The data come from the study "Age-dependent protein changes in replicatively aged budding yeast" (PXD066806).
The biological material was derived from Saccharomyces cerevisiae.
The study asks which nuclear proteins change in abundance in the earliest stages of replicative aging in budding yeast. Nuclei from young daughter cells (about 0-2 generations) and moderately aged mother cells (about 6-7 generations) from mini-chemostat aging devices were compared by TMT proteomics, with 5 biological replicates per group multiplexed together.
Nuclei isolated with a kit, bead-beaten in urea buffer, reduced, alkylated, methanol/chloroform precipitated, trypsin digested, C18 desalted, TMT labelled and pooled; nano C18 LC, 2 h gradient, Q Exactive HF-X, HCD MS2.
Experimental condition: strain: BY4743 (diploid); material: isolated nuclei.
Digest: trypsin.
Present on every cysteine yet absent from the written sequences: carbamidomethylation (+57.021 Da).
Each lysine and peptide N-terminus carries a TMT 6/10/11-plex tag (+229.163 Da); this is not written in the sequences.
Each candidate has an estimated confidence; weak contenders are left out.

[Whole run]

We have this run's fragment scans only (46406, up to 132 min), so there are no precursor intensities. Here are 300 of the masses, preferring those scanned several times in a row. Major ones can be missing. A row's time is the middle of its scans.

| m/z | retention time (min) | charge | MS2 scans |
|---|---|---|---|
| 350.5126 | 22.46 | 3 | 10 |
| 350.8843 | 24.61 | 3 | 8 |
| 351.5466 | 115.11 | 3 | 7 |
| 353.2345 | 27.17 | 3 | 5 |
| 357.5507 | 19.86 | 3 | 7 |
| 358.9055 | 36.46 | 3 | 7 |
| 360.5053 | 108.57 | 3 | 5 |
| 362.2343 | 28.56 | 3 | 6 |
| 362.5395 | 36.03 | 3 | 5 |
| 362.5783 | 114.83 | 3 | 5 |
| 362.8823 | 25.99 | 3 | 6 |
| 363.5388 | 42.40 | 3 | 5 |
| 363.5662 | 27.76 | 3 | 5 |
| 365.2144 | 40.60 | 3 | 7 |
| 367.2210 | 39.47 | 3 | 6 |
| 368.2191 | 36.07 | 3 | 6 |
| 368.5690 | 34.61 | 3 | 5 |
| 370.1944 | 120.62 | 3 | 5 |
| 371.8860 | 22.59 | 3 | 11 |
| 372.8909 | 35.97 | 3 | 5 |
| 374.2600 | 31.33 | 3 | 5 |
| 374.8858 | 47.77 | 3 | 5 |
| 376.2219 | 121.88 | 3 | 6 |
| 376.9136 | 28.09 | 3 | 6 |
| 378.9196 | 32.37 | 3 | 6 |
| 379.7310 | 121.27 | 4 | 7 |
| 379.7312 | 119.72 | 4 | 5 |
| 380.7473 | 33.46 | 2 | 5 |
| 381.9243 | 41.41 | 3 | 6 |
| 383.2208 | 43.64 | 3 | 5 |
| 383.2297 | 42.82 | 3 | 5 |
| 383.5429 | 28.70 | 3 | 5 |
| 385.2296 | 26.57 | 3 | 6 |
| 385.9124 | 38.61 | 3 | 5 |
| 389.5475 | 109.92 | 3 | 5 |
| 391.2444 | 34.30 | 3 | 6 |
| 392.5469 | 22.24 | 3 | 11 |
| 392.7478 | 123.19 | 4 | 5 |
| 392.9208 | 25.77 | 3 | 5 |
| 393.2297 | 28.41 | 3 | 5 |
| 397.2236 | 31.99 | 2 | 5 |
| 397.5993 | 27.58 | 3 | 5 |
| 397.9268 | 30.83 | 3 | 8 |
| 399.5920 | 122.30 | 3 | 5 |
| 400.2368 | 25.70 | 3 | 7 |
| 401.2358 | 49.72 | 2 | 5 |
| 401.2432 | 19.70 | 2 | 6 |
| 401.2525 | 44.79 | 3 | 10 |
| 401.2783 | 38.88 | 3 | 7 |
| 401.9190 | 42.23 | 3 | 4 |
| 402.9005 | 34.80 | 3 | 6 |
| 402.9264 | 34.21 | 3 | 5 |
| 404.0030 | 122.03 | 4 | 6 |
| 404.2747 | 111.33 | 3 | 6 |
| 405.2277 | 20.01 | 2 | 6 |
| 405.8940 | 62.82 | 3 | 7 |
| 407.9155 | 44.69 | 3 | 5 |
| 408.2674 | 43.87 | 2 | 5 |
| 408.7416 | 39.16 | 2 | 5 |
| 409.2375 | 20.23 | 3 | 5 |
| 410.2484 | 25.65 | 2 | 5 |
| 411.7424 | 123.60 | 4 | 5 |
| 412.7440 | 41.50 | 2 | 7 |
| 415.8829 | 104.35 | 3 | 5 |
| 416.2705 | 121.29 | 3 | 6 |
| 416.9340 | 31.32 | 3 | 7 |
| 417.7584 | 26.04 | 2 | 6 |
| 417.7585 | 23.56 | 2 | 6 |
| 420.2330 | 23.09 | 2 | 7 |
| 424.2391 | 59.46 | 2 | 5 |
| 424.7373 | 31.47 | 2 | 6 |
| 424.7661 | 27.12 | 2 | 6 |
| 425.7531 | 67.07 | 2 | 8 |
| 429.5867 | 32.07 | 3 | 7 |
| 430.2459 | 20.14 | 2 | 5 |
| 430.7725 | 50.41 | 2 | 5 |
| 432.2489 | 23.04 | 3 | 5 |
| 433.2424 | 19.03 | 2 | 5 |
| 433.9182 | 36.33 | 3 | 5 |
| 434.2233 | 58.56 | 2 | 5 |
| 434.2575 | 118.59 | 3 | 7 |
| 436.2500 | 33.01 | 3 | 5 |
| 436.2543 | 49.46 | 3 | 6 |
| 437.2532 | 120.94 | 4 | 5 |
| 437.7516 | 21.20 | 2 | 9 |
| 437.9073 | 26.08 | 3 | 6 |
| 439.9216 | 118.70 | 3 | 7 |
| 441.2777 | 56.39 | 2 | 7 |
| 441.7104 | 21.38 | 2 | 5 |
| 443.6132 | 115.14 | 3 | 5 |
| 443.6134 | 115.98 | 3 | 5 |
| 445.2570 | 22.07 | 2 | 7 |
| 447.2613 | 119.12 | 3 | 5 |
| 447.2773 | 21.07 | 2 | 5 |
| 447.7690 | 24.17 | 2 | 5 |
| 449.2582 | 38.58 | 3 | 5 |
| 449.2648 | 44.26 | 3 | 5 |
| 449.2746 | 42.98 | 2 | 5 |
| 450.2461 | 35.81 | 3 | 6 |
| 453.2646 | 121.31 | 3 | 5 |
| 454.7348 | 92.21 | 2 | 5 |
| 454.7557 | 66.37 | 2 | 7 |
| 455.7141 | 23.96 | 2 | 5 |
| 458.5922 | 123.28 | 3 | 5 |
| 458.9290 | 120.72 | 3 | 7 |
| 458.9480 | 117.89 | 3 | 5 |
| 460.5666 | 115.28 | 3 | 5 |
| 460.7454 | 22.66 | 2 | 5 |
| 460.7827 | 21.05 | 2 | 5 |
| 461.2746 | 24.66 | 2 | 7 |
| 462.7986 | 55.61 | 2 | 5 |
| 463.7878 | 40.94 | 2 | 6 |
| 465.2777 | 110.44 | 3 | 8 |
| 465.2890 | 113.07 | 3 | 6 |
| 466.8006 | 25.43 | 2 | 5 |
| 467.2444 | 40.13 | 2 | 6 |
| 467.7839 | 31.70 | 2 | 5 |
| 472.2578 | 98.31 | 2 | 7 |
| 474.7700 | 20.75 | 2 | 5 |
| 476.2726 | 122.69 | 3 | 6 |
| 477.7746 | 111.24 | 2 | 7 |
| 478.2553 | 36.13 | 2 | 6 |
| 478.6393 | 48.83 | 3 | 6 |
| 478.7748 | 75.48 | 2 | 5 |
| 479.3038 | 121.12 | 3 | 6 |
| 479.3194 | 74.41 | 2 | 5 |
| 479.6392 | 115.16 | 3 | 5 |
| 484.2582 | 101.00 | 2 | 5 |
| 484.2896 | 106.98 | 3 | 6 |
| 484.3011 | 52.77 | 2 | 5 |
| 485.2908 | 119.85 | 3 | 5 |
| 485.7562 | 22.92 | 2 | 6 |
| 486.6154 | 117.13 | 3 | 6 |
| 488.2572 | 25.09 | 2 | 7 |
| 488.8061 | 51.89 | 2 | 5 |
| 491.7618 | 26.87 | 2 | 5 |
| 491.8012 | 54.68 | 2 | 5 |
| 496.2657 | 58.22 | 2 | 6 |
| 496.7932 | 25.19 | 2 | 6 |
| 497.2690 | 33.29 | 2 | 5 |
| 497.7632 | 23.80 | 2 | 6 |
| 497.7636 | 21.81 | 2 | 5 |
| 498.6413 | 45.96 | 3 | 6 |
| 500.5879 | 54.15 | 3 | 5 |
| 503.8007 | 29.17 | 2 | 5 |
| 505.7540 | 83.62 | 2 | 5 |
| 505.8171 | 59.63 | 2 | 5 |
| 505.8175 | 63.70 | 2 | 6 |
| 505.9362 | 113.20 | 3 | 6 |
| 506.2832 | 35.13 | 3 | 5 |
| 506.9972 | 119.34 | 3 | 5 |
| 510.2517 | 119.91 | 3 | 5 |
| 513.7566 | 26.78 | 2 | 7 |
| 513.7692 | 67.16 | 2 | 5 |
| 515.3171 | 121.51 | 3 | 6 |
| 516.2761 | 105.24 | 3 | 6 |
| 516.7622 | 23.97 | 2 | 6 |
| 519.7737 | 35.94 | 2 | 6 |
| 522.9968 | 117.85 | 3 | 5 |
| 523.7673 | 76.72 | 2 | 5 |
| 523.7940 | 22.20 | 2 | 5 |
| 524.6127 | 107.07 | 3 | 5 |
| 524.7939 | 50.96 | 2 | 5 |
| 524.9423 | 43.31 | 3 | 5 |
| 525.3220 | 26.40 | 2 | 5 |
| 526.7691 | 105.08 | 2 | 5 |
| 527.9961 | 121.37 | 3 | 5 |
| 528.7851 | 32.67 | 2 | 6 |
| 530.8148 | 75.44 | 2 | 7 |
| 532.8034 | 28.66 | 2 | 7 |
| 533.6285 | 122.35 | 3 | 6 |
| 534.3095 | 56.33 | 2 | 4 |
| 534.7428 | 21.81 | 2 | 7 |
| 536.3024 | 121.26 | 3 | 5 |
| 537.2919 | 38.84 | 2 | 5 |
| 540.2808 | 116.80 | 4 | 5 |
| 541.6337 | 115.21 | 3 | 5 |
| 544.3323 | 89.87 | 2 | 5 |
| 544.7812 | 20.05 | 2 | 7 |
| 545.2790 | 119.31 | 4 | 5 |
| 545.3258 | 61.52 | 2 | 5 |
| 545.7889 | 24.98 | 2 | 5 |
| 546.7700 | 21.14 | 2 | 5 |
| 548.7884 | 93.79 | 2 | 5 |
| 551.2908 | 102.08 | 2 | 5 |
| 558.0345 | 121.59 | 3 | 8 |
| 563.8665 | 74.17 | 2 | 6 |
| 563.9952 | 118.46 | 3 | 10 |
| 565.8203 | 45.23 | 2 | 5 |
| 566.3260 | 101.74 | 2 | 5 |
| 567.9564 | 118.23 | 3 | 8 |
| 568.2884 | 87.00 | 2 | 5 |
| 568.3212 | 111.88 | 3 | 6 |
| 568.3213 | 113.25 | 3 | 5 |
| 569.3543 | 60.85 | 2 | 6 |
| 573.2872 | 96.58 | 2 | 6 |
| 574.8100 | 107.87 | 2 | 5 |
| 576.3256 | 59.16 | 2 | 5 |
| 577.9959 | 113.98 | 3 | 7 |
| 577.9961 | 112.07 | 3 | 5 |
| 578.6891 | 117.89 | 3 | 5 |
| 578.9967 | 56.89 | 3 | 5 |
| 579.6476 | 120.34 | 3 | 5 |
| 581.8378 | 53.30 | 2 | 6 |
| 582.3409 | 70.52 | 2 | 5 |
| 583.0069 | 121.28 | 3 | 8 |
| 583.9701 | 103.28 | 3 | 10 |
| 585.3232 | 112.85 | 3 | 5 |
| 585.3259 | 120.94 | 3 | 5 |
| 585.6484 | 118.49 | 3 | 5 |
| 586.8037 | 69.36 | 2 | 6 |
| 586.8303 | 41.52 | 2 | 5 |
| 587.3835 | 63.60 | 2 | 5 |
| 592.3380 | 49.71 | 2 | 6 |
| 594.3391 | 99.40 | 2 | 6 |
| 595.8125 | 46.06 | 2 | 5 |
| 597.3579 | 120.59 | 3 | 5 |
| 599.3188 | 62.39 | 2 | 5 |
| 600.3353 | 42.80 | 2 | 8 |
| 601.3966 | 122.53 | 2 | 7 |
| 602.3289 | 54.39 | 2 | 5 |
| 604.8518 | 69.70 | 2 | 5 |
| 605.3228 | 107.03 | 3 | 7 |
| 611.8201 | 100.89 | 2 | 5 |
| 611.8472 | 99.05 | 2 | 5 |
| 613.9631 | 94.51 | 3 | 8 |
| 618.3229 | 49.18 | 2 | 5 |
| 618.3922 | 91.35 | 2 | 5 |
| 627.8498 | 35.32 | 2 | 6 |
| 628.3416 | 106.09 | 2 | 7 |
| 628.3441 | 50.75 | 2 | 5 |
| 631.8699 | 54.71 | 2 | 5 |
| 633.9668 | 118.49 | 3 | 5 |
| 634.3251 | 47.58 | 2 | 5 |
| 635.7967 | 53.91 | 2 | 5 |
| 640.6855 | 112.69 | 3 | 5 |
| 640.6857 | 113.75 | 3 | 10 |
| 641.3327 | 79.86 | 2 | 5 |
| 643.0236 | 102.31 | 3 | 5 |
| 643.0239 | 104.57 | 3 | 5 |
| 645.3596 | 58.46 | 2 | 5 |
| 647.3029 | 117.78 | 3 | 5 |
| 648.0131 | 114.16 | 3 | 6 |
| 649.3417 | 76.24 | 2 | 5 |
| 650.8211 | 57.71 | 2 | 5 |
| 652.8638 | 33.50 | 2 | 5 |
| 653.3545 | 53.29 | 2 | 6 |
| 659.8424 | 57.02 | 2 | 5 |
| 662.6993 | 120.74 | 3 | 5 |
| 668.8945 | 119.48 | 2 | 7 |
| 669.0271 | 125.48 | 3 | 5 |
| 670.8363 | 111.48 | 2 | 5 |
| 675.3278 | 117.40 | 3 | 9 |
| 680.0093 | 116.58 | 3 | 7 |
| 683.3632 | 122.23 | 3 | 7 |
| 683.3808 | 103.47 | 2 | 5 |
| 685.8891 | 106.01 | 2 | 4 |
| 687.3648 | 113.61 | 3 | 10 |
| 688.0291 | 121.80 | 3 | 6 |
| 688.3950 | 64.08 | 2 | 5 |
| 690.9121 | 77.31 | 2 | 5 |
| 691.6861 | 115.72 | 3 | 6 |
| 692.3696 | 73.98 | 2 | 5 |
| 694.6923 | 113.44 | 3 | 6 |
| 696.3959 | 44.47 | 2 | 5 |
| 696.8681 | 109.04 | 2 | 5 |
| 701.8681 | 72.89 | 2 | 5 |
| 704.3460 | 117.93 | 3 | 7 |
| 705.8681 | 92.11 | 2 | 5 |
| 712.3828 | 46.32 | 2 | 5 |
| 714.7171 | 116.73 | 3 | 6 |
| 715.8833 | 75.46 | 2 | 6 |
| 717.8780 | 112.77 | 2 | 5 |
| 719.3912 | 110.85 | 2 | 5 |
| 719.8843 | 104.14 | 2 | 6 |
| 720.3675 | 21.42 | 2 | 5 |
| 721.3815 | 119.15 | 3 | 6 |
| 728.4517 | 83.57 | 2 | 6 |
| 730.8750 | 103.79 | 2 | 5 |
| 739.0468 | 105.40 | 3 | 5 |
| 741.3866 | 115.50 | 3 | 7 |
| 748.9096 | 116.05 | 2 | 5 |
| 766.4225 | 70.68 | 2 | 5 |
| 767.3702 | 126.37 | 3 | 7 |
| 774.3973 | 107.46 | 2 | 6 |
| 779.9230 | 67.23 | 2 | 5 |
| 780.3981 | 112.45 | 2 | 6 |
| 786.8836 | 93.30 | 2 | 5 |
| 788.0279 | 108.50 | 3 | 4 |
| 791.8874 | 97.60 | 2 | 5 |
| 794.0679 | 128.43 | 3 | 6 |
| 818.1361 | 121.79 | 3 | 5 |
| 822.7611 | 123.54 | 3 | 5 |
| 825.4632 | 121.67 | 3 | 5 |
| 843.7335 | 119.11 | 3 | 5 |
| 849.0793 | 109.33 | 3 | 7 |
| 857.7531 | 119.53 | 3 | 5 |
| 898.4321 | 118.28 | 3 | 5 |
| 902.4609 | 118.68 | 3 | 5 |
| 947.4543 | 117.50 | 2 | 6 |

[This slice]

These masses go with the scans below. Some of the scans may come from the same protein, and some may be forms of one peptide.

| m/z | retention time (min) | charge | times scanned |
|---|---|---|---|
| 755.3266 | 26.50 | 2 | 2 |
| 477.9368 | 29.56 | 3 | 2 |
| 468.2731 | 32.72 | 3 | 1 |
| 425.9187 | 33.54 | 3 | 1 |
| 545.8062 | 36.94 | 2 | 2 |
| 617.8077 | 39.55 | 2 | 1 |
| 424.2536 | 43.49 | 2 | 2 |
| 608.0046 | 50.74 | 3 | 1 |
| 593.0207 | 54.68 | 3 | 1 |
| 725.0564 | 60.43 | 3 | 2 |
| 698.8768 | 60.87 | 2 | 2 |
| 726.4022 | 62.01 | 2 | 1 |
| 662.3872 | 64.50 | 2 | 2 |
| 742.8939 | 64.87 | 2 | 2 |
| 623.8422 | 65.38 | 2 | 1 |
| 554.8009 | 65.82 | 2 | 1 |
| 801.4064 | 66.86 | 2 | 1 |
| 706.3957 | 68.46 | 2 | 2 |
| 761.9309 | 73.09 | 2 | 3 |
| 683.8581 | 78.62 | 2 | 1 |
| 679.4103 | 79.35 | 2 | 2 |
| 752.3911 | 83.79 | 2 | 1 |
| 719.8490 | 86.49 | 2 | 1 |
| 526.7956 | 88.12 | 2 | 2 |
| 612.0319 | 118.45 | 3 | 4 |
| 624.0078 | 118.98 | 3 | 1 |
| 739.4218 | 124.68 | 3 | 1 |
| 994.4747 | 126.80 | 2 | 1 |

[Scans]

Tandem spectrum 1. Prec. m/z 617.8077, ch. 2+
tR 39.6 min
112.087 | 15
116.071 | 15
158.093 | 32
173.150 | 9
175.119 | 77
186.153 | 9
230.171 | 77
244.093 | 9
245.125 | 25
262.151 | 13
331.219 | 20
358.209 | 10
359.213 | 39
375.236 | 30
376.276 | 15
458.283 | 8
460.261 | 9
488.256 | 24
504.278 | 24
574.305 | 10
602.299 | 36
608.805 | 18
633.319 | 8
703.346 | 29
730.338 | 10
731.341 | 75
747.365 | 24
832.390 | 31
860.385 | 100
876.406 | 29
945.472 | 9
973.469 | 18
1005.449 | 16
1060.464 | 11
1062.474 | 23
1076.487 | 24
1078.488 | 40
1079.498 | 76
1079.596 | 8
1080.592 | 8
Sequences that fit:
1) EENEELSR | 99%
Fragment assignments: {"175.119": "y1", "262.151": "y2", "375.236": "y3", "504.278": "y4", "633.319": "y5", "747.365": "y6", "876.406": "y7", "359.213": "b1", "488.256": "b2", "602.299": "b3", "731.341": "b4", "860.385": "b5", "973.469": "b6", "158.093": "y1-NH3", "245.125": "y2-NH3", "358.209": "y3-NH3", "730.338": "y6-NH3", "331.219": "a1", "460.261": "a2", "574.305": "a3", "703.346": "a4", "832.390": "a5", "945.472": "a6", "608.805": "parent-H2O²⁺", "244.093": "internal EN", "112.087": "R-NH3 immonium", "230.171": "whole tag"}

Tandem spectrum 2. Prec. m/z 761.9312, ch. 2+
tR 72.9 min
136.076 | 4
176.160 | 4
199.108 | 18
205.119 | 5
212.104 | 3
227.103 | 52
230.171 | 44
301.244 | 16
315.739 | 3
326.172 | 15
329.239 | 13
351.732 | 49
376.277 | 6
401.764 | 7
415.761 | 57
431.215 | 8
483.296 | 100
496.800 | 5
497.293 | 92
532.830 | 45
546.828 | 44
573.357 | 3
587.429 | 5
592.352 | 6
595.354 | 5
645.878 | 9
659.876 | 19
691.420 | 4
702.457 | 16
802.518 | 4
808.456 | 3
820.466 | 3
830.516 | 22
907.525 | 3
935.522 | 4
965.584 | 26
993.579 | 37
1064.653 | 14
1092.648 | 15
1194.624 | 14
Sequences that fit:
1) VPNYEVSEK | 90%
Fragment assignments: {"376.277": "y1", "592.352": "y3", "691.420": "y4", "820.466": "y5", "1194.624": "y8", "329.239": "b1", "301.244": "a1", "136.076": "Y immonium", "230.171": "whole tag"}

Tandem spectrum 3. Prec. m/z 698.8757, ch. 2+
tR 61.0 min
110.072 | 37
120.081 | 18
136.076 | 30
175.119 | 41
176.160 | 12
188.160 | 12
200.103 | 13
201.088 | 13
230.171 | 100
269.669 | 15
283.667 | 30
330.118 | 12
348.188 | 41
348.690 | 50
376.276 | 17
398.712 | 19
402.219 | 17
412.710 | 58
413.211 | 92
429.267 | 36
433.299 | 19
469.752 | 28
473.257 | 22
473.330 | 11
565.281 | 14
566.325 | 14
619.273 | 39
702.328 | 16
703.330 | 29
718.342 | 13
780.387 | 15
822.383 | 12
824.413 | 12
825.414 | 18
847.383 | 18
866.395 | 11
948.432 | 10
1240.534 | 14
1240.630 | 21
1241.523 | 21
Sequences that fit:
1) GDANDYVGK | 75%
Fragment assignments: {"376.276": "y1", "433.299": "y2", "402.219": "b2", "473.257": "b3", "702.328": "b5", "847.383": "b6-H2O", "136.076": "Y immonium", "230.171": "whole tag"}

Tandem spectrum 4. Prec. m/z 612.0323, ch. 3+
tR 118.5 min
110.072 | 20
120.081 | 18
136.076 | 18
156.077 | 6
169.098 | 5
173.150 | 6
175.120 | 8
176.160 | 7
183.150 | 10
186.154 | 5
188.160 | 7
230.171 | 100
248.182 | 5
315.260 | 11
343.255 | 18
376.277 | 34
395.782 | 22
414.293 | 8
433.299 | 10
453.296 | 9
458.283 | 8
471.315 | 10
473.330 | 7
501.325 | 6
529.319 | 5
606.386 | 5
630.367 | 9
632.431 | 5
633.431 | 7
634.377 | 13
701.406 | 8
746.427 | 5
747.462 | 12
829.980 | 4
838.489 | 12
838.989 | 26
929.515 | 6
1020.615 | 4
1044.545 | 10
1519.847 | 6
Sequences that fit:
1) LASEAIDDGKK | 98%
Fragment assignments: {"376.277": "y1", "395.782": "y3²⁺", "453.296": "y4²⁺", "1020.615": "y5", "746.427": "y10²⁺", "343.255": "b1", "414.293": "b2", "501.325": "b3", "630.367": "b4", "701.406": "b5", "929.515": "b7", "1044.545": "b8", "315.260": "a1", "473.330": "a3", "230.171": "whole tag"}

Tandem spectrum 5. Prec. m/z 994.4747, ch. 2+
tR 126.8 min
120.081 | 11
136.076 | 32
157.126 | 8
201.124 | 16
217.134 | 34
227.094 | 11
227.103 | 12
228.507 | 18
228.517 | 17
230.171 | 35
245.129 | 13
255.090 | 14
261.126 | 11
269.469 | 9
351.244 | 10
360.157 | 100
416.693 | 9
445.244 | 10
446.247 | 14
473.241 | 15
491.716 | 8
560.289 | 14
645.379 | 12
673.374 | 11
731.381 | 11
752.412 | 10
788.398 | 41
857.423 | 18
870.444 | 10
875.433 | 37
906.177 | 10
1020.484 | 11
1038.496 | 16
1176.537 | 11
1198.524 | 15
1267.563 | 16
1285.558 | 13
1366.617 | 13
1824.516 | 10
Sequences that fit:
1) TDNIDSYCSVPFDLL | 99%
Fragment assignments: {"446.247": "b2", "560.289": "b3", "673.374": "b4", "788.398": "b5", "875.433": "b6", "1038.496": "b7", "1198.524": "b8", "1285.558": "b9", "857.423": "b6-H2O", "1020.484": "b7-H2O", "1366.617": "b10-H2O", "645.379": "a4", "360.157": "internal PFD", "473.241": "internal PFDL", "120.081": "F immonium", "136.076": "Y immonium", "230.171": "whole tag"}

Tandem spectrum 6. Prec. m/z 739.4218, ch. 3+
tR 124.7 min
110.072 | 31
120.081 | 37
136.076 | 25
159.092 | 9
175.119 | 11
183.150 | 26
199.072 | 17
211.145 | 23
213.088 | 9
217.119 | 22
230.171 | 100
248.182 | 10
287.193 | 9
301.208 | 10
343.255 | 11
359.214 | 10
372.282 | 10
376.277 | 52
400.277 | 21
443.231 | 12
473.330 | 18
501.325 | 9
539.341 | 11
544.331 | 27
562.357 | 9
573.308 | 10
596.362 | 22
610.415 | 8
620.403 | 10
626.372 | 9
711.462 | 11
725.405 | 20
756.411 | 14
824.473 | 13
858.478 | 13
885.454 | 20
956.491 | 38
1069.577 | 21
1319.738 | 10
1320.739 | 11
Sequences that fit:
1) LSNPDEALPILVEGYK | 99%
Fragment assignments: {"376.277": "y1", "539.341": "y2", "596.362": "y3", "725.405": "y4", "824.473": "y5", "343.255": "b1", "544.331": "b3", "756.411": "b5", "885.454": "b6", "956.491": "b7", "1069.577": "b8", "136.076": "Y immonium", "230.171": "whole tag"}

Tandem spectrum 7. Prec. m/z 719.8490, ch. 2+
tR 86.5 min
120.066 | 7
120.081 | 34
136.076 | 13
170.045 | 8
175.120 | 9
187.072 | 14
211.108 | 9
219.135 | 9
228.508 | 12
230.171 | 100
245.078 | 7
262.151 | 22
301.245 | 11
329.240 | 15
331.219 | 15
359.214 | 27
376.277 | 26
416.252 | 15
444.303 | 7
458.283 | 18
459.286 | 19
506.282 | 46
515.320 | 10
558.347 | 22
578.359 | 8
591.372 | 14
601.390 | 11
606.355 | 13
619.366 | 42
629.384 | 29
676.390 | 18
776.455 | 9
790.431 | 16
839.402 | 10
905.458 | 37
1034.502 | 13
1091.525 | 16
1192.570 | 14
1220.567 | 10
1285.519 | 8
Sequences that fit:
1) EFIGNDEGEVT | 99%
Fragment assignments: {"120.066": "y1", "219.135": "y2", "359.214": "b1", "506.282": "b2", "619.366": "b3", "676.390": "b4", "790.431": "b5", "905.458": "b6", "1034.502": "b7", "1091.525": "b8", "1220.567": "b9", "331.219": "a1", "591.372": "a3", "1192.570": "a9", "187.072": "internal EG", "245.078": "internal DE", "120.081": "F immonium", "230.171": "whole tag"}

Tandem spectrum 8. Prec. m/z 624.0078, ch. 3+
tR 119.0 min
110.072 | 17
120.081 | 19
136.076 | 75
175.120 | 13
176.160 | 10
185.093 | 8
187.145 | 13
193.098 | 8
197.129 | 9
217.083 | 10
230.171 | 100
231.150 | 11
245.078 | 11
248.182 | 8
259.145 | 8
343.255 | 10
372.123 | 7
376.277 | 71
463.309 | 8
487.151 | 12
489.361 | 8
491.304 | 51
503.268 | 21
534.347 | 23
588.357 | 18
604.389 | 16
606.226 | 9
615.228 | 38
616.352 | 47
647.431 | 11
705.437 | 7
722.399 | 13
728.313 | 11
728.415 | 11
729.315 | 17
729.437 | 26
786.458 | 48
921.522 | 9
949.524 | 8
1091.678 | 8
Sequences that fit:
1) SEGLLGYTDTIDK | 99%
Fragment assignments: {"376.277": "y1", "491.304": "y2", "604.389": "y3", "705.437": "y4", "503.268": "b3", "616.352": "b4", "729.437": "b5", "786.458": "b6", "949.524": "b7", "588.357": "a4", "921.522": "a7", "217.083": "internal TD", "136.076": "Y immonium", "230.171": "whole tag"}

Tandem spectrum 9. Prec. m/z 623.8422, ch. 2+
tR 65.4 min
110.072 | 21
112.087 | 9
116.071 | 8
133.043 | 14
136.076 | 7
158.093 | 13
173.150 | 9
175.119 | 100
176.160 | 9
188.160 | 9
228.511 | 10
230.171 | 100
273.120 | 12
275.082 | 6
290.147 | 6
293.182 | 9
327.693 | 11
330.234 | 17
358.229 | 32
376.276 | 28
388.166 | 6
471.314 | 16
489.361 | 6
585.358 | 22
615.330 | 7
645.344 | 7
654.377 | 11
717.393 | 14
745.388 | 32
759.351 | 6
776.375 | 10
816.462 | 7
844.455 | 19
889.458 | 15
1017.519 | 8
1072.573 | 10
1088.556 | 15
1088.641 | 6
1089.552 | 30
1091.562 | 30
Sequences that fit:
1) QLNCVIDR | 99%
Fragment assignments: {"175.119": "y1", "290.147": "y2", "776.375": "y6", "889.458": "y7", "358.229": "b1", "471.314": "b2", "585.358": "b3", "745.388": "b4", "844.455": "b5", "1072.573": "b7", "158.093": "y1-NH3", "273.120": "y2-NH3", "759.351": "y6-NH3", "330.234": "a1", "717.393": "a4", "816.462": "a5", "615.330": "parent-NH3²⁺", "275.082": "internal NC", "388.166": "internal LNC", "112.087": "R-NH3 immonium", "133.043": "C(cam) immonium", "230.171": "whole tag"}

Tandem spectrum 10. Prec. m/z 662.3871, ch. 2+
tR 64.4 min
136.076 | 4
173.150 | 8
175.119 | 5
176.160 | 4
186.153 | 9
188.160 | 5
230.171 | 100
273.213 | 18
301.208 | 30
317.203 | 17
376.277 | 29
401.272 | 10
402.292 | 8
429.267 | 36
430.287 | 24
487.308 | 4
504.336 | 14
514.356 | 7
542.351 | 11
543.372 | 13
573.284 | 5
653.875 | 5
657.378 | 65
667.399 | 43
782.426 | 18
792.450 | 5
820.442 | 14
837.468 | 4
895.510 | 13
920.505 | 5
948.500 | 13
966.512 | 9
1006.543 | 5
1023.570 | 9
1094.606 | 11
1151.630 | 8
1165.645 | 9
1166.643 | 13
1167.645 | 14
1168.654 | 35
Sequences that fit:
1) AQLDYQK | 99%
Fragment assignments: {"376.277": "y1", "504.336": "y2", "667.399": "y3", "782.426": "y4", "895.510": "y5", "1023.570": "y6", "301.208": "b1", "429.267": "b2", "542.351": "b3", "657.378": "b4", "820.442": "b5", "948.500": "b6", "487.308": "y2-NH3", "1006.543": "y6-NH3", "273.213": "a1", "401.272": "a2", "514.356": "a3", "792.450": "a5", "920.505": "a6", "653.875": "parent-NH3²⁺", "136.076": "Y immonium", "230.171": "whole tag"}

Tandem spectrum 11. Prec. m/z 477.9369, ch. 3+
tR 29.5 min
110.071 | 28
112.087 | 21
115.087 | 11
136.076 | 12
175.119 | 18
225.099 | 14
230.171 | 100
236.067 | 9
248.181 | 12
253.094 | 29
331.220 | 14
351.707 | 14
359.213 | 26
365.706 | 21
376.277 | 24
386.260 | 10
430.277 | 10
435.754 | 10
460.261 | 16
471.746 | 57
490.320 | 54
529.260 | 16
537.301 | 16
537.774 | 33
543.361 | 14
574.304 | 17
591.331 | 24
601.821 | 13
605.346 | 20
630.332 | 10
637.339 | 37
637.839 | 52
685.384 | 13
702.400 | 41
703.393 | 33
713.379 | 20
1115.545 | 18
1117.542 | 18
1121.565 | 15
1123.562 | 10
Sequences that fit:
1) ETNRPDNK | 99%
Fragment assignments: {"376.277": "y1", "490.320": "y2", "605.346": "y3", "702.400": "y4", "351.707": "y4²⁺", "537.301": "y7²⁺", "359.213": "b1", "460.261": "b2", "574.304": "b3", "365.706": "b4²⁺", "471.746": "b6²⁺", "713.379": "b4-NH3", "331.220": "a1", "112.087": "R-NH3 immonium", "230.171": "whole tag"}

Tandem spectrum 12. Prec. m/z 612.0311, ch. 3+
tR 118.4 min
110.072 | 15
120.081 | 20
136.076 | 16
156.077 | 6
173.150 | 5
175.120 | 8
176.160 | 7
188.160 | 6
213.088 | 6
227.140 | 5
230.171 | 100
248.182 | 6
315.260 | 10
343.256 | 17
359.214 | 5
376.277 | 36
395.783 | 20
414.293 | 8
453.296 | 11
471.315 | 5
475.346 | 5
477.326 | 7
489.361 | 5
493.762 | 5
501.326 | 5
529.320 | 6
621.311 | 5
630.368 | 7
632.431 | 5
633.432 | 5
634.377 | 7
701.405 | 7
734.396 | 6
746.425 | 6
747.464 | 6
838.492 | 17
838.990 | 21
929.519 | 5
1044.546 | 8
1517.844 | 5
Same precursor as scan 4 and at about the same time. Shared peaks include scan 4's b4, b5, b7, b8, y1, y3²⁺, y4²⁺ and y10²⁺.
Sequences that fit:
1) LASEAIDDGKK | 99%
Fragment assignments: {"376.277": "y1", "395.783": "y3²⁺", "453.296": "y4²⁺", "746.425": "y10²⁺", "343.256": "b1", "414.293": "b2", "501.326": "b3", "630.368": "b4", "701.405": "b5", "929.519": "b7", "1044.546": "b8", "315.260": "a1", "230.171": "whole tag"}

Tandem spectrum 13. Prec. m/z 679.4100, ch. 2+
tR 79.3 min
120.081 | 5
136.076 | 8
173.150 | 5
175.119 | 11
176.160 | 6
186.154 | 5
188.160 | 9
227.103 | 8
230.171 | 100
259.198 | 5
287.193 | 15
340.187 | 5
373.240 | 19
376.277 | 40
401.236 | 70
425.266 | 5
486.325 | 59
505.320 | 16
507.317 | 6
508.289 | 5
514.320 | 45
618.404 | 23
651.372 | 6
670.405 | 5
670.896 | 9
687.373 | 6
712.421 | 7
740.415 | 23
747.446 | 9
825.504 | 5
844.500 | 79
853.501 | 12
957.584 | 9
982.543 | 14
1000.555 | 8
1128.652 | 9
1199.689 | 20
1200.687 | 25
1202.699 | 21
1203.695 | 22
Sequences that fit:
1) GNLPELEK | 99%
Fragment assignments: {"376.277": "y1", "505.320": "y2", "618.404": "y3", "747.446": "y4", "844.500": "y5", "957.584": "y6", "287.193": "b1", "401.236": "b2", "514.320": "b3", "740.415": "b5", "853.501": "b6", "982.543": "b7", "259.198": "a1", "373.240": "a2", "486.325": "a3", "712.421": "a5", "825.504": "a6", "670.405": "parent-H2O²⁺", "670.896": "parent-NH3²⁺", "227.103": "internal PE", "340.187": "internal LPE", "230.171": "whole tag"}

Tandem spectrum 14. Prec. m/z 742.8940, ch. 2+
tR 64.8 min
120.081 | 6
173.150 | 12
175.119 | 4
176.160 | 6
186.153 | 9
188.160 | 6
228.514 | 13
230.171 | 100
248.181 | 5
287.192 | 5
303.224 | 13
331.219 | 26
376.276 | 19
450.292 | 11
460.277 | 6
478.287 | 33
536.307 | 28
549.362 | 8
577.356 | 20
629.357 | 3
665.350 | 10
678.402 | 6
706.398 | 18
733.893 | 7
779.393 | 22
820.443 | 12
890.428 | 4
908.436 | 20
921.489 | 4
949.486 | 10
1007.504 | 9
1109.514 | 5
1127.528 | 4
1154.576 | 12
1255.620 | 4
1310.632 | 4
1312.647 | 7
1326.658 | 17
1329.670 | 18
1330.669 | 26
Sequences that fit:
1) TFVENECK | 99%
Fragment assignments: {"376.276": "y1", "536.307": "y2", "665.350": "y3", "779.393": "y4", "908.436": "y5", "1007.504": "y6", "1154.576": "y7", "331.219": "b1", "478.287": "b2", "577.356": "b3", "706.398": "b4", "820.443": "b5", "949.486": "b6", "1109.514": "b7", "890.428": "y5-H2O", "460.277": "b2-H2O", "303.224": "a1", "450.292": "a2", "549.362": "a3", "678.402": "a4", "921.489": "a6", "733.893": "parent-H2O²⁺", "120.081": "F immonium", "230.171": "whole tag"}

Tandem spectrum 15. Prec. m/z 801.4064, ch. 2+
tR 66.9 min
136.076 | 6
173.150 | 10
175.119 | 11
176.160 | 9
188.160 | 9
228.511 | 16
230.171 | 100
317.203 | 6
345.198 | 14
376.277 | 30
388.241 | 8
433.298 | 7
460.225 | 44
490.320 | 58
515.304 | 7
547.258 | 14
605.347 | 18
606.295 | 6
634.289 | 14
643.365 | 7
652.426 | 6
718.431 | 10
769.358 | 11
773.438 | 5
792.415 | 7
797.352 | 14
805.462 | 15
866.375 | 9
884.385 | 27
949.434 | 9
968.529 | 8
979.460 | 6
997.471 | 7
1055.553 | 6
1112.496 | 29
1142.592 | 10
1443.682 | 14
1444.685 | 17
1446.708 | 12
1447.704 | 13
Sequences that fit:
1) DDSSYSIDGGK | 99%
Fragment assignments: {"376.277": "y1", "433.298": "y2", "490.320": "y3", "605.347": "y4", "718.431": "y5", "805.462": "y6", "968.529": "y7", "1055.553": "y8", "1142.592": "y9", "345.198": "b1", "460.225": "b2", "547.258": "b3", "634.289": "b4", "797.352": "b5", "884.385": "b6", "997.471": "b7", "1112.496": "b8", "866.375": "b6-H2O", "979.460": "b7-H2O", "317.203": "a1", "606.295": "a4", "769.358": "a5", "136.076": "Y immonium", "230.171": "whole tag"}

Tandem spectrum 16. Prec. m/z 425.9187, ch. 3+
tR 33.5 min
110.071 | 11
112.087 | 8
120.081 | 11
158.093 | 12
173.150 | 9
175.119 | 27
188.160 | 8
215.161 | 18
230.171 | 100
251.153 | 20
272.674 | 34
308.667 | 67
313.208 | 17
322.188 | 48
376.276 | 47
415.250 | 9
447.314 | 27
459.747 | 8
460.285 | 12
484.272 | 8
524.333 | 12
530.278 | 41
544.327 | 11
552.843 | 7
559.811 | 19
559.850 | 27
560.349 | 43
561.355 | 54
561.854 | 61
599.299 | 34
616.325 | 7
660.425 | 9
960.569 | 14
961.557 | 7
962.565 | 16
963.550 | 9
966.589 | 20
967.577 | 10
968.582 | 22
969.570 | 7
Sequences that fit:
1) RDDVNAK | 99%
Fragment assignments: {"376.276": "y1", "447.314": "y2", "561.355": "y3", "660.425": "y4", "251.153": "b2²⁺", "616.325": "b3", "308.667": "b3²⁺", "544.327": "y3-NH3", "484.272": "b2-NH3", "599.299": "b3-NH3", "112.087": "R-NH3 immonium", "230.171": "whole tag"}

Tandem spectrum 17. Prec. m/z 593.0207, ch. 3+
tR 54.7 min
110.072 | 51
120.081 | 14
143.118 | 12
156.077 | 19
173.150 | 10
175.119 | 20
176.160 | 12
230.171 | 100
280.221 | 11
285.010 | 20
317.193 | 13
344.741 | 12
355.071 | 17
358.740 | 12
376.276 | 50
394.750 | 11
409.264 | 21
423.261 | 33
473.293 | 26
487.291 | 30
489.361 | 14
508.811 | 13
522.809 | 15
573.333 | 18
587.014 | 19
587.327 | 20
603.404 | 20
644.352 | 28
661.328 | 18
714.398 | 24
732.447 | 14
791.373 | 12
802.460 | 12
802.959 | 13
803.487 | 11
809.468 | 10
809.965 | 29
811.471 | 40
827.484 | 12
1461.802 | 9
Sequences that fit:
1) KEEQAENLK via the M+1 peak | 99%
Fragment assignments: {"376.276": "y1", "489.361": "y2", "603.404": "y3", "732.447": "y4", "803.487": "y5", "358.740": "b2²⁺", "423.261": "b3²⁺", "487.291": "b4²⁺", "522.809": "b5²⁺", "587.327": "b6²⁺", "644.352": "b7²⁺", "587.014": "parent-NH3³⁺", "230.171": "whole tag"}

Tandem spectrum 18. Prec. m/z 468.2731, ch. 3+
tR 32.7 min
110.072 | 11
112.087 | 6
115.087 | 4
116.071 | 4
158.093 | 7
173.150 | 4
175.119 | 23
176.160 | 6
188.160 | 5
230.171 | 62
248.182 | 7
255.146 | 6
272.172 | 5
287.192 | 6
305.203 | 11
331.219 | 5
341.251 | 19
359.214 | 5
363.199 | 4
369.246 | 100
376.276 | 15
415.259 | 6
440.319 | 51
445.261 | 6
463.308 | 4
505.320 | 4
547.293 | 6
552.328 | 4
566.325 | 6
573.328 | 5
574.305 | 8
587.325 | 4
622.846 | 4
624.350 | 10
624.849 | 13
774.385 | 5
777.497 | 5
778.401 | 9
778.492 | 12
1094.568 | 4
Sequences that fit:
1) SQEAEKPR | 99%
Fragment assignments: {"175.119": "y1", "272.172": "y2", "415.259": "y5²⁺", "445.261": "b2", "574.305": "b3", "774.385": "b5", "566.325": "b6²⁺", "158.093": "y1-NH3", "255.146": "y2-NH3", "112.087": "R-NH3 immonium", "230.171": "whole tag"}

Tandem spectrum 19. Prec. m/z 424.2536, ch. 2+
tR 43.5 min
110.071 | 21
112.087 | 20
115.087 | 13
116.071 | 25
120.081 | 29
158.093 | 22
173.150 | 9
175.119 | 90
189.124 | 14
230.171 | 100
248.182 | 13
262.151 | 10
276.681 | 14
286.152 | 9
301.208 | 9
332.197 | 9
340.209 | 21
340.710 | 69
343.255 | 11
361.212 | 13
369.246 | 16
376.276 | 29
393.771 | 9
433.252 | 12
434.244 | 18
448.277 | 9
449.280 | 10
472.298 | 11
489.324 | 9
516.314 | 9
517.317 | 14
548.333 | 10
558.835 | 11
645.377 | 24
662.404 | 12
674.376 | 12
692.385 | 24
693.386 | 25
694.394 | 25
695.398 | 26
Sequences that fit: unidentified

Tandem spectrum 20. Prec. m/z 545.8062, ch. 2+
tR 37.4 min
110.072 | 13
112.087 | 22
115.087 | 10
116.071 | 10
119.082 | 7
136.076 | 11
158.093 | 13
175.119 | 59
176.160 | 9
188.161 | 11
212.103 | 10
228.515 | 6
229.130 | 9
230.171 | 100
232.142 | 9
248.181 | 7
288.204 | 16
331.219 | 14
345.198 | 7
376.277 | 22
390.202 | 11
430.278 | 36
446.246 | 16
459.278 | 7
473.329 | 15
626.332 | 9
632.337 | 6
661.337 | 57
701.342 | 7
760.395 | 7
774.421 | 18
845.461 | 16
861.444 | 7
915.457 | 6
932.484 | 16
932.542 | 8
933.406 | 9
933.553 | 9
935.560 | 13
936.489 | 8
Sequences that fit:
1) TQSDLAAR | 99%
Fragment assignments: {"175.119": "y1", "430.278": "y4", "632.337": "y6", "760.395": "y7", "331.219": "b1", "459.278": "b2", "661.337": "b4", "774.421": "b5", "845.461": "b6", "158.093": "y1-NH3", "229.130": "y2-NH3", "112.087": "R-NH3 immonium", "230.171": "whole tag"}

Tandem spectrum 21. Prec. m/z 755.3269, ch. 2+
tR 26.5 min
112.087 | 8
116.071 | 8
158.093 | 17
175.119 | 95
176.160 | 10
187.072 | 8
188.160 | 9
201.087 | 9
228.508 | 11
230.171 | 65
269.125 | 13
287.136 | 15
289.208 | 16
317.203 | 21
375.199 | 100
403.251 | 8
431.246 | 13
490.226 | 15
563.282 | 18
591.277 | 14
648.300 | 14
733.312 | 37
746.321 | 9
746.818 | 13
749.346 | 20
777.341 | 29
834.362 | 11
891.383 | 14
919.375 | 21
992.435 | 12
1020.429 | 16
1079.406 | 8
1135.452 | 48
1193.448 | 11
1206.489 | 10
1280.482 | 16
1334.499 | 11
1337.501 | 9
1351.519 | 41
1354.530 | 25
Sequences that fit:
1) SNCGEGGEDAER | 99%
Fragment assignments: {"175.119": "y1", "375.199": "y3", "490.226": "y4", "733.312": "y7", "919.375": "y9", "1079.406": "y10", "1193.448": "y11", "317.203": "b1", "431.246": "b2", "591.277": "b3", "648.300": "b4", "777.341": "b5", "834.362": "b6", "891.383": "b7", "1020.429": "b8", "1135.452": "b9", "1206.489": "b10", "158.093": "y1-NH3", "287.136": "y2-NH3", "289.208": "a1", "403.251": "a2", "563.282": "a3", "749.346": "a5", "992.435": "a8", "746.321": "parent-H2O²⁺", "746.818": "parent-NH3²⁺", "187.072": "internal GE", "201.087": "internal AE", "112.087": "R-NH3 immonium", "230.171": "whole tag"}

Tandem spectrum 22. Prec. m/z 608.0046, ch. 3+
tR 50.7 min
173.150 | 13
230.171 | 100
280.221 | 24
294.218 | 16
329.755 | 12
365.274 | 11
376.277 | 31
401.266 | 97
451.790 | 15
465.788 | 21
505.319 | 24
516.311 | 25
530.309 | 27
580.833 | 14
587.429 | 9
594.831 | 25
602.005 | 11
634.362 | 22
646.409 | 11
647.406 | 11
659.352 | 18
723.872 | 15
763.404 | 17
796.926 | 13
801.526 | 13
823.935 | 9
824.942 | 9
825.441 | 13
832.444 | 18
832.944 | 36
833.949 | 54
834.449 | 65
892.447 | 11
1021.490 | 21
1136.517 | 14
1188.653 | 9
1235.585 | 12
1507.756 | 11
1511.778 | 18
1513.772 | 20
Sequences that fit:
1) KVDEEEEEK | 99%
Fragment assignments: {"376.277": "y1", "505.319": "y2", "634.362": "y3", "763.404": "y4", "892.447": "y5", "1021.490": "y6", "1136.517": "y7", "1235.585": "y8", "587.429": "b1", "294.218": "b1²⁺", "801.526": "b3", "401.266": "b3²⁺", "465.788": "b4²⁺", "530.309": "b5²⁺", "1188.653": "b6", "594.831": "b6²⁺", "659.352": "b7²⁺", "723.872": "b8²⁺", "602.005": "parent-H2O³⁺", "230.171": "whole tag"}

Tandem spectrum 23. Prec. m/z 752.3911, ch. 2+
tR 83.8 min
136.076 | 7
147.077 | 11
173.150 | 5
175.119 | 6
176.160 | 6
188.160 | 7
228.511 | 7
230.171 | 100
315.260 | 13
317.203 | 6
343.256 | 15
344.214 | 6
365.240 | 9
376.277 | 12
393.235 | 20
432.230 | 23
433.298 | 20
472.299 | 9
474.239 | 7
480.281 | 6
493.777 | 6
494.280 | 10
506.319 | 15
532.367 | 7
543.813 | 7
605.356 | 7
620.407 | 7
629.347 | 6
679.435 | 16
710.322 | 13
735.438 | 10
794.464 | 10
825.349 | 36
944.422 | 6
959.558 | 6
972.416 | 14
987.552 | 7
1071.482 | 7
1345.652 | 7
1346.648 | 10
Sequences that fit:
1) SDYDDFVGK | 99%
Fragment assignments: {"376.277": "y1", "433.298": "y2", "532.367": "y3", "679.435": "y4", "794.464": "y5", "317.203": "b1", "432.230": "b2", "710.322": "b4", "825.349": "b5", "972.416": "b6", "1071.482": "b7", "944.422": "a6", "136.076": "Y immonium", "230.171": "whole tag"}

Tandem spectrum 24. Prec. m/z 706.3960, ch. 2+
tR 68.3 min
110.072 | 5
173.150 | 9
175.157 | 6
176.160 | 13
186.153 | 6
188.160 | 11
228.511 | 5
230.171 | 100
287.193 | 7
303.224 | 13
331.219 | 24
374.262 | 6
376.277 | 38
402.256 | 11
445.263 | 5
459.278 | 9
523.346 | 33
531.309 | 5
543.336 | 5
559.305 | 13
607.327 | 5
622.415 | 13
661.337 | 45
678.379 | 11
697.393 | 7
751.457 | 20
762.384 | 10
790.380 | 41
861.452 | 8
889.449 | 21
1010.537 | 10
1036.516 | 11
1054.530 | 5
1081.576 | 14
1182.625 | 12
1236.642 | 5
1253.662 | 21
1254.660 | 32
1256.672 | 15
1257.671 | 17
Sequences that fit:
1) TAGSDEVFK | 99%
Fragment assignments: {"376.277": "y1", "523.346": "y2", "622.415": "y3", "751.457": "y4", "1010.537": "y7", "1081.576": "y8", "331.219": "b1", "402.256": "b2", "459.278": "b3", "661.337": "b5", "790.380": "b6", "889.449": "b7", "1036.516": "b8", "303.224": "a1", "374.262": "a2", "762.384": "a6", "861.452": "a7", "697.393": "parent-H2O²⁺", "230.171": "whole tag"}

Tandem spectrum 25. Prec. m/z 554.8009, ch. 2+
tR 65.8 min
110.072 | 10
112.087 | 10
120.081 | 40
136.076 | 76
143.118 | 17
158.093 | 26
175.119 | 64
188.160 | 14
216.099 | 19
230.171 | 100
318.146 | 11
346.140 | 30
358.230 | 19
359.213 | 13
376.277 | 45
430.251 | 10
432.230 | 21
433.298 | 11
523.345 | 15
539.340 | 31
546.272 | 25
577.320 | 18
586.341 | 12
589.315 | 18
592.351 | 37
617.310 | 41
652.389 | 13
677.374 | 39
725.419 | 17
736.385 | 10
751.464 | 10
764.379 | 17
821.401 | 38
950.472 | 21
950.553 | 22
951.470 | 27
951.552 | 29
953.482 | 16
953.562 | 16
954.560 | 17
Sequences that fit:
1) SDNAFGLR | 99%
Fragment assignments: {"175.119": "y1", "677.374": "y6", "432.230": "b2", "546.272": "b3", "617.310": "b4", "764.379": "b5", "821.401": "b6", "158.093": "y1-NH3", "589.315": "a4", "736.385": "a5", "112.087": "R-NH3 immonium", "120.081": "F immonium", "230.171": "whole tag"}

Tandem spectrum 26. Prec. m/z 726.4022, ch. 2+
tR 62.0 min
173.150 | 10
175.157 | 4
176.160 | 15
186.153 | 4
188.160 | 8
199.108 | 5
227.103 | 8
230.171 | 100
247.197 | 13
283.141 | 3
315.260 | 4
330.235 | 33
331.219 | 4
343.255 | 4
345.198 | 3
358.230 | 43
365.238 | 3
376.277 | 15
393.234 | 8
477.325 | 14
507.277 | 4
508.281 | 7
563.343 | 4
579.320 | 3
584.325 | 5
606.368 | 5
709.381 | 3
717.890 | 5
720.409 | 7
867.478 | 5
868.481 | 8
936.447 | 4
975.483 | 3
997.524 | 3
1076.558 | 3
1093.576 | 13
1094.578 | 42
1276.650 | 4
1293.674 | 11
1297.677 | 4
Sequences that fit:
1) QPEFNETK via the M+1 peak | 99%
Fragment assignments: {"376.277": "y1", "477.325": "y2", "606.368": "y3", "720.409": "y4", "867.478": "y5", "1093.576": "y7", "358.230": "b1", "584.325": "b3", "1076.558": "y7-NH3", "330.235": "a1", "230.171": "whole tag", "868.481": "y5 13C", "1094.578": "y7 13C"}

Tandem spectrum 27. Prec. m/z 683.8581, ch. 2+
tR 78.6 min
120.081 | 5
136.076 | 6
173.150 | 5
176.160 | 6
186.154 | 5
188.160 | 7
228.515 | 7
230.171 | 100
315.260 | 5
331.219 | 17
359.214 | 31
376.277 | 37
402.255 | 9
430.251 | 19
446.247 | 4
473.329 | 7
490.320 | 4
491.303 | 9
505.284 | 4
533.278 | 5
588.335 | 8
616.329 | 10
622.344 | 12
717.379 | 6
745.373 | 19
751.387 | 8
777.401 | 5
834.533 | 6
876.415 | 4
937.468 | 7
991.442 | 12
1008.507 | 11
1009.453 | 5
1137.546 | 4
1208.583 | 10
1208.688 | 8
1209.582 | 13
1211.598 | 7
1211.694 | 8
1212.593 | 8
Sequences that fit:
1) EAWEMDK | 99%
Fragment assignments: {"376.277": "y1", "491.303": "y2", "622.344": "y3", "751.387": "y4", "937.468": "y5", "1008.507": "y6", "359.214": "b1", "430.251": "b2", "616.329": "b3", "745.373": "b4", "876.415": "b5", "991.442": "b6", "331.219": "a1", "402.255": "a2", "588.335": "a3", "717.379": "a4", "230.171": "whole tag"}

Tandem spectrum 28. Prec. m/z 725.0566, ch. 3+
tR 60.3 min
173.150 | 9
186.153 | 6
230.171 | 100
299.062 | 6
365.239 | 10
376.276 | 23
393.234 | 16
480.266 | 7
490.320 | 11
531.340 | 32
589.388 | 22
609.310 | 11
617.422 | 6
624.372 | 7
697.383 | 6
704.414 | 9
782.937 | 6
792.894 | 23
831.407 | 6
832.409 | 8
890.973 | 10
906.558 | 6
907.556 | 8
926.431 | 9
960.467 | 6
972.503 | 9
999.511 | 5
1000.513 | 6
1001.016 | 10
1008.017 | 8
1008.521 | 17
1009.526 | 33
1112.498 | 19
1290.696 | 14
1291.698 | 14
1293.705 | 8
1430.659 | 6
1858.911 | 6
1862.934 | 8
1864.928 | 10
Sequences that fit:
1) YSETSEADKDVNK | 99%
Fragment assignments: {"376.276": "y1", "490.320": "y2", "589.388": "y3", "704.414": "y4", "531.340": "y5²⁺", "624.372": "y7²⁺", "782.937": "y10²⁺", "890.973": "y12²⁺", "393.234": "b1", "480.266": "b2", "609.310": "b3", "926.431": "b6", "1112.498": "b8", "792.894": "b10²⁺", "365.239": "a1", "230.171": "whole tag"}

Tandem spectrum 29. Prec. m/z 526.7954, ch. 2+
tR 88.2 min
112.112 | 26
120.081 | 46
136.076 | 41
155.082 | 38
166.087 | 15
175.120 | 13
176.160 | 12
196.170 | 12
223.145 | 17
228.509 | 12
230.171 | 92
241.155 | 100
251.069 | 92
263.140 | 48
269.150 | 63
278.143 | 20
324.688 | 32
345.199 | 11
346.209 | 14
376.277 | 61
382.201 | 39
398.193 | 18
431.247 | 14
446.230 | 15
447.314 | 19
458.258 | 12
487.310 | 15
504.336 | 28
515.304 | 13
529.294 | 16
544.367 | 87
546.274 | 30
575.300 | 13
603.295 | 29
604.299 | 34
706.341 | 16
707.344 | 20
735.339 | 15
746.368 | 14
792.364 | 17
Sequences that fit: no peptide assigned

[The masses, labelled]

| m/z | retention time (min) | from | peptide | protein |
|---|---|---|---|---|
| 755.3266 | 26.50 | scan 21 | SNCGEGGEDAER | GLT1 |
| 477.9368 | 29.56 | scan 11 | ETNRPDNK | RPN7 |
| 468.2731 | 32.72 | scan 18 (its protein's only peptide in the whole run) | SQEAEKPR | SPP41 (rests on one peptide) |
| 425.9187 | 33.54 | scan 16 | RDDVNAK | GLT1 |
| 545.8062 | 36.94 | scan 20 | TQSDLAAR | GLT1 |
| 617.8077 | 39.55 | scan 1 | EENEELSR | NCA2 |
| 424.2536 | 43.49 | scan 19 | no label | - |
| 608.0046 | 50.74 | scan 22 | KVDEEEEEK | NOP7 |
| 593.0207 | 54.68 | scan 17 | KEEQAENLK via the M+1 peak | NOP7 |
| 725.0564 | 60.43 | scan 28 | YSETSEADKDVNK | NOP7 |
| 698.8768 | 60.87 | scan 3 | GDANDYVGK (uncertain) | GLT1, if the peptide is right |
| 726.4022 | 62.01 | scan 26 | QPEFNETK via the M+1 peak | GLT1 |
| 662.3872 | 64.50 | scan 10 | AQLDYQK | SAM1 |
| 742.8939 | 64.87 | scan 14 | TFVENECK | SAM35 |
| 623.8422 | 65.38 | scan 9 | QLNCVIDR | RPN7 |
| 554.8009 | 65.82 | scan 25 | SDNAFGLR | RNA1 |
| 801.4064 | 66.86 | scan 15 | DDSSYSIDGGK | GLT1 |
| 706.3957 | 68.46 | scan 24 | TAGSDEVFK | RNA1 |
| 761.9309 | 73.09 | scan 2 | VPNYEVSEK | RPN7 |
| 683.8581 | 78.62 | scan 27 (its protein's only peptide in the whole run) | EAWEMDK | MSS51 (rests on one peptide) |
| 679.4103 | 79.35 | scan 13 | GNLPELEK | RNA1 |
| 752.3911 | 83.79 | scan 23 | SDYDDFVGK | GLT1 |
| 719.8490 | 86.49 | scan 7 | EFIGNDEGEVT | GLT1 |
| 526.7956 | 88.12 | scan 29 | no label | - |
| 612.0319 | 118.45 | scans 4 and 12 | LASEAIDDGKK | GLT1 |
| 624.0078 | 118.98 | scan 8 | SEGLLGYTDTIDK | GLT1 |
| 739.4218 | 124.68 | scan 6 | LSNPDEALPILVEGYK | SAM35 |
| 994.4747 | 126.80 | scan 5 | TDNIDSYCSVPFDLL | NCA2 |

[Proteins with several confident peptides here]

- Scans 1 and 5: 2 peptides of Nuclear control of ATPase protein 2 (NCA2, Q12374). These scans cover residues 39-46 and 67-81 of its 616 residues.
- Scans 2, 9 and 11: 3 peptides of 26S proteasome regulatory subunit RPN7 (RPN7, Q06103). These scans cover residues 21-29, 376-383 and 389-396 of its 429 residues.
- Scans 4, 7, 8, 12, 15, 16, 20, 21, 23 and 26: 9 peptides of Glutamate synthase [NADH] (GLT1, Q12680). These scans cover residues 198-205, 645-657, 661-671, 965-976, 1254-1260, 1484-1492, 1523-1530, 2000-2010 and 2075-2085 of its 2145 residues. Scan 3 may belong here too.
- Scans 6 and 14: 2 peptides of Sorting assembly machinery 35 kDa subunit (SAM35, P14693). These scans cover residues 121-136 and 307-314 of its 329 residues.
- Scans 13, 24 and 25: 3 peptides of Ran GTPase-activating protein 1 (RNA1, P11745). These scans cover residues 116-123, 274-282 and 318-325 of its 407 residues.
- Scans 17, 22 and 28: 3 peptides of Pescadillo homolog (NOP7, P53261). These scans cover residues 525-537, 544-552 and 577-585 of its 605 residues.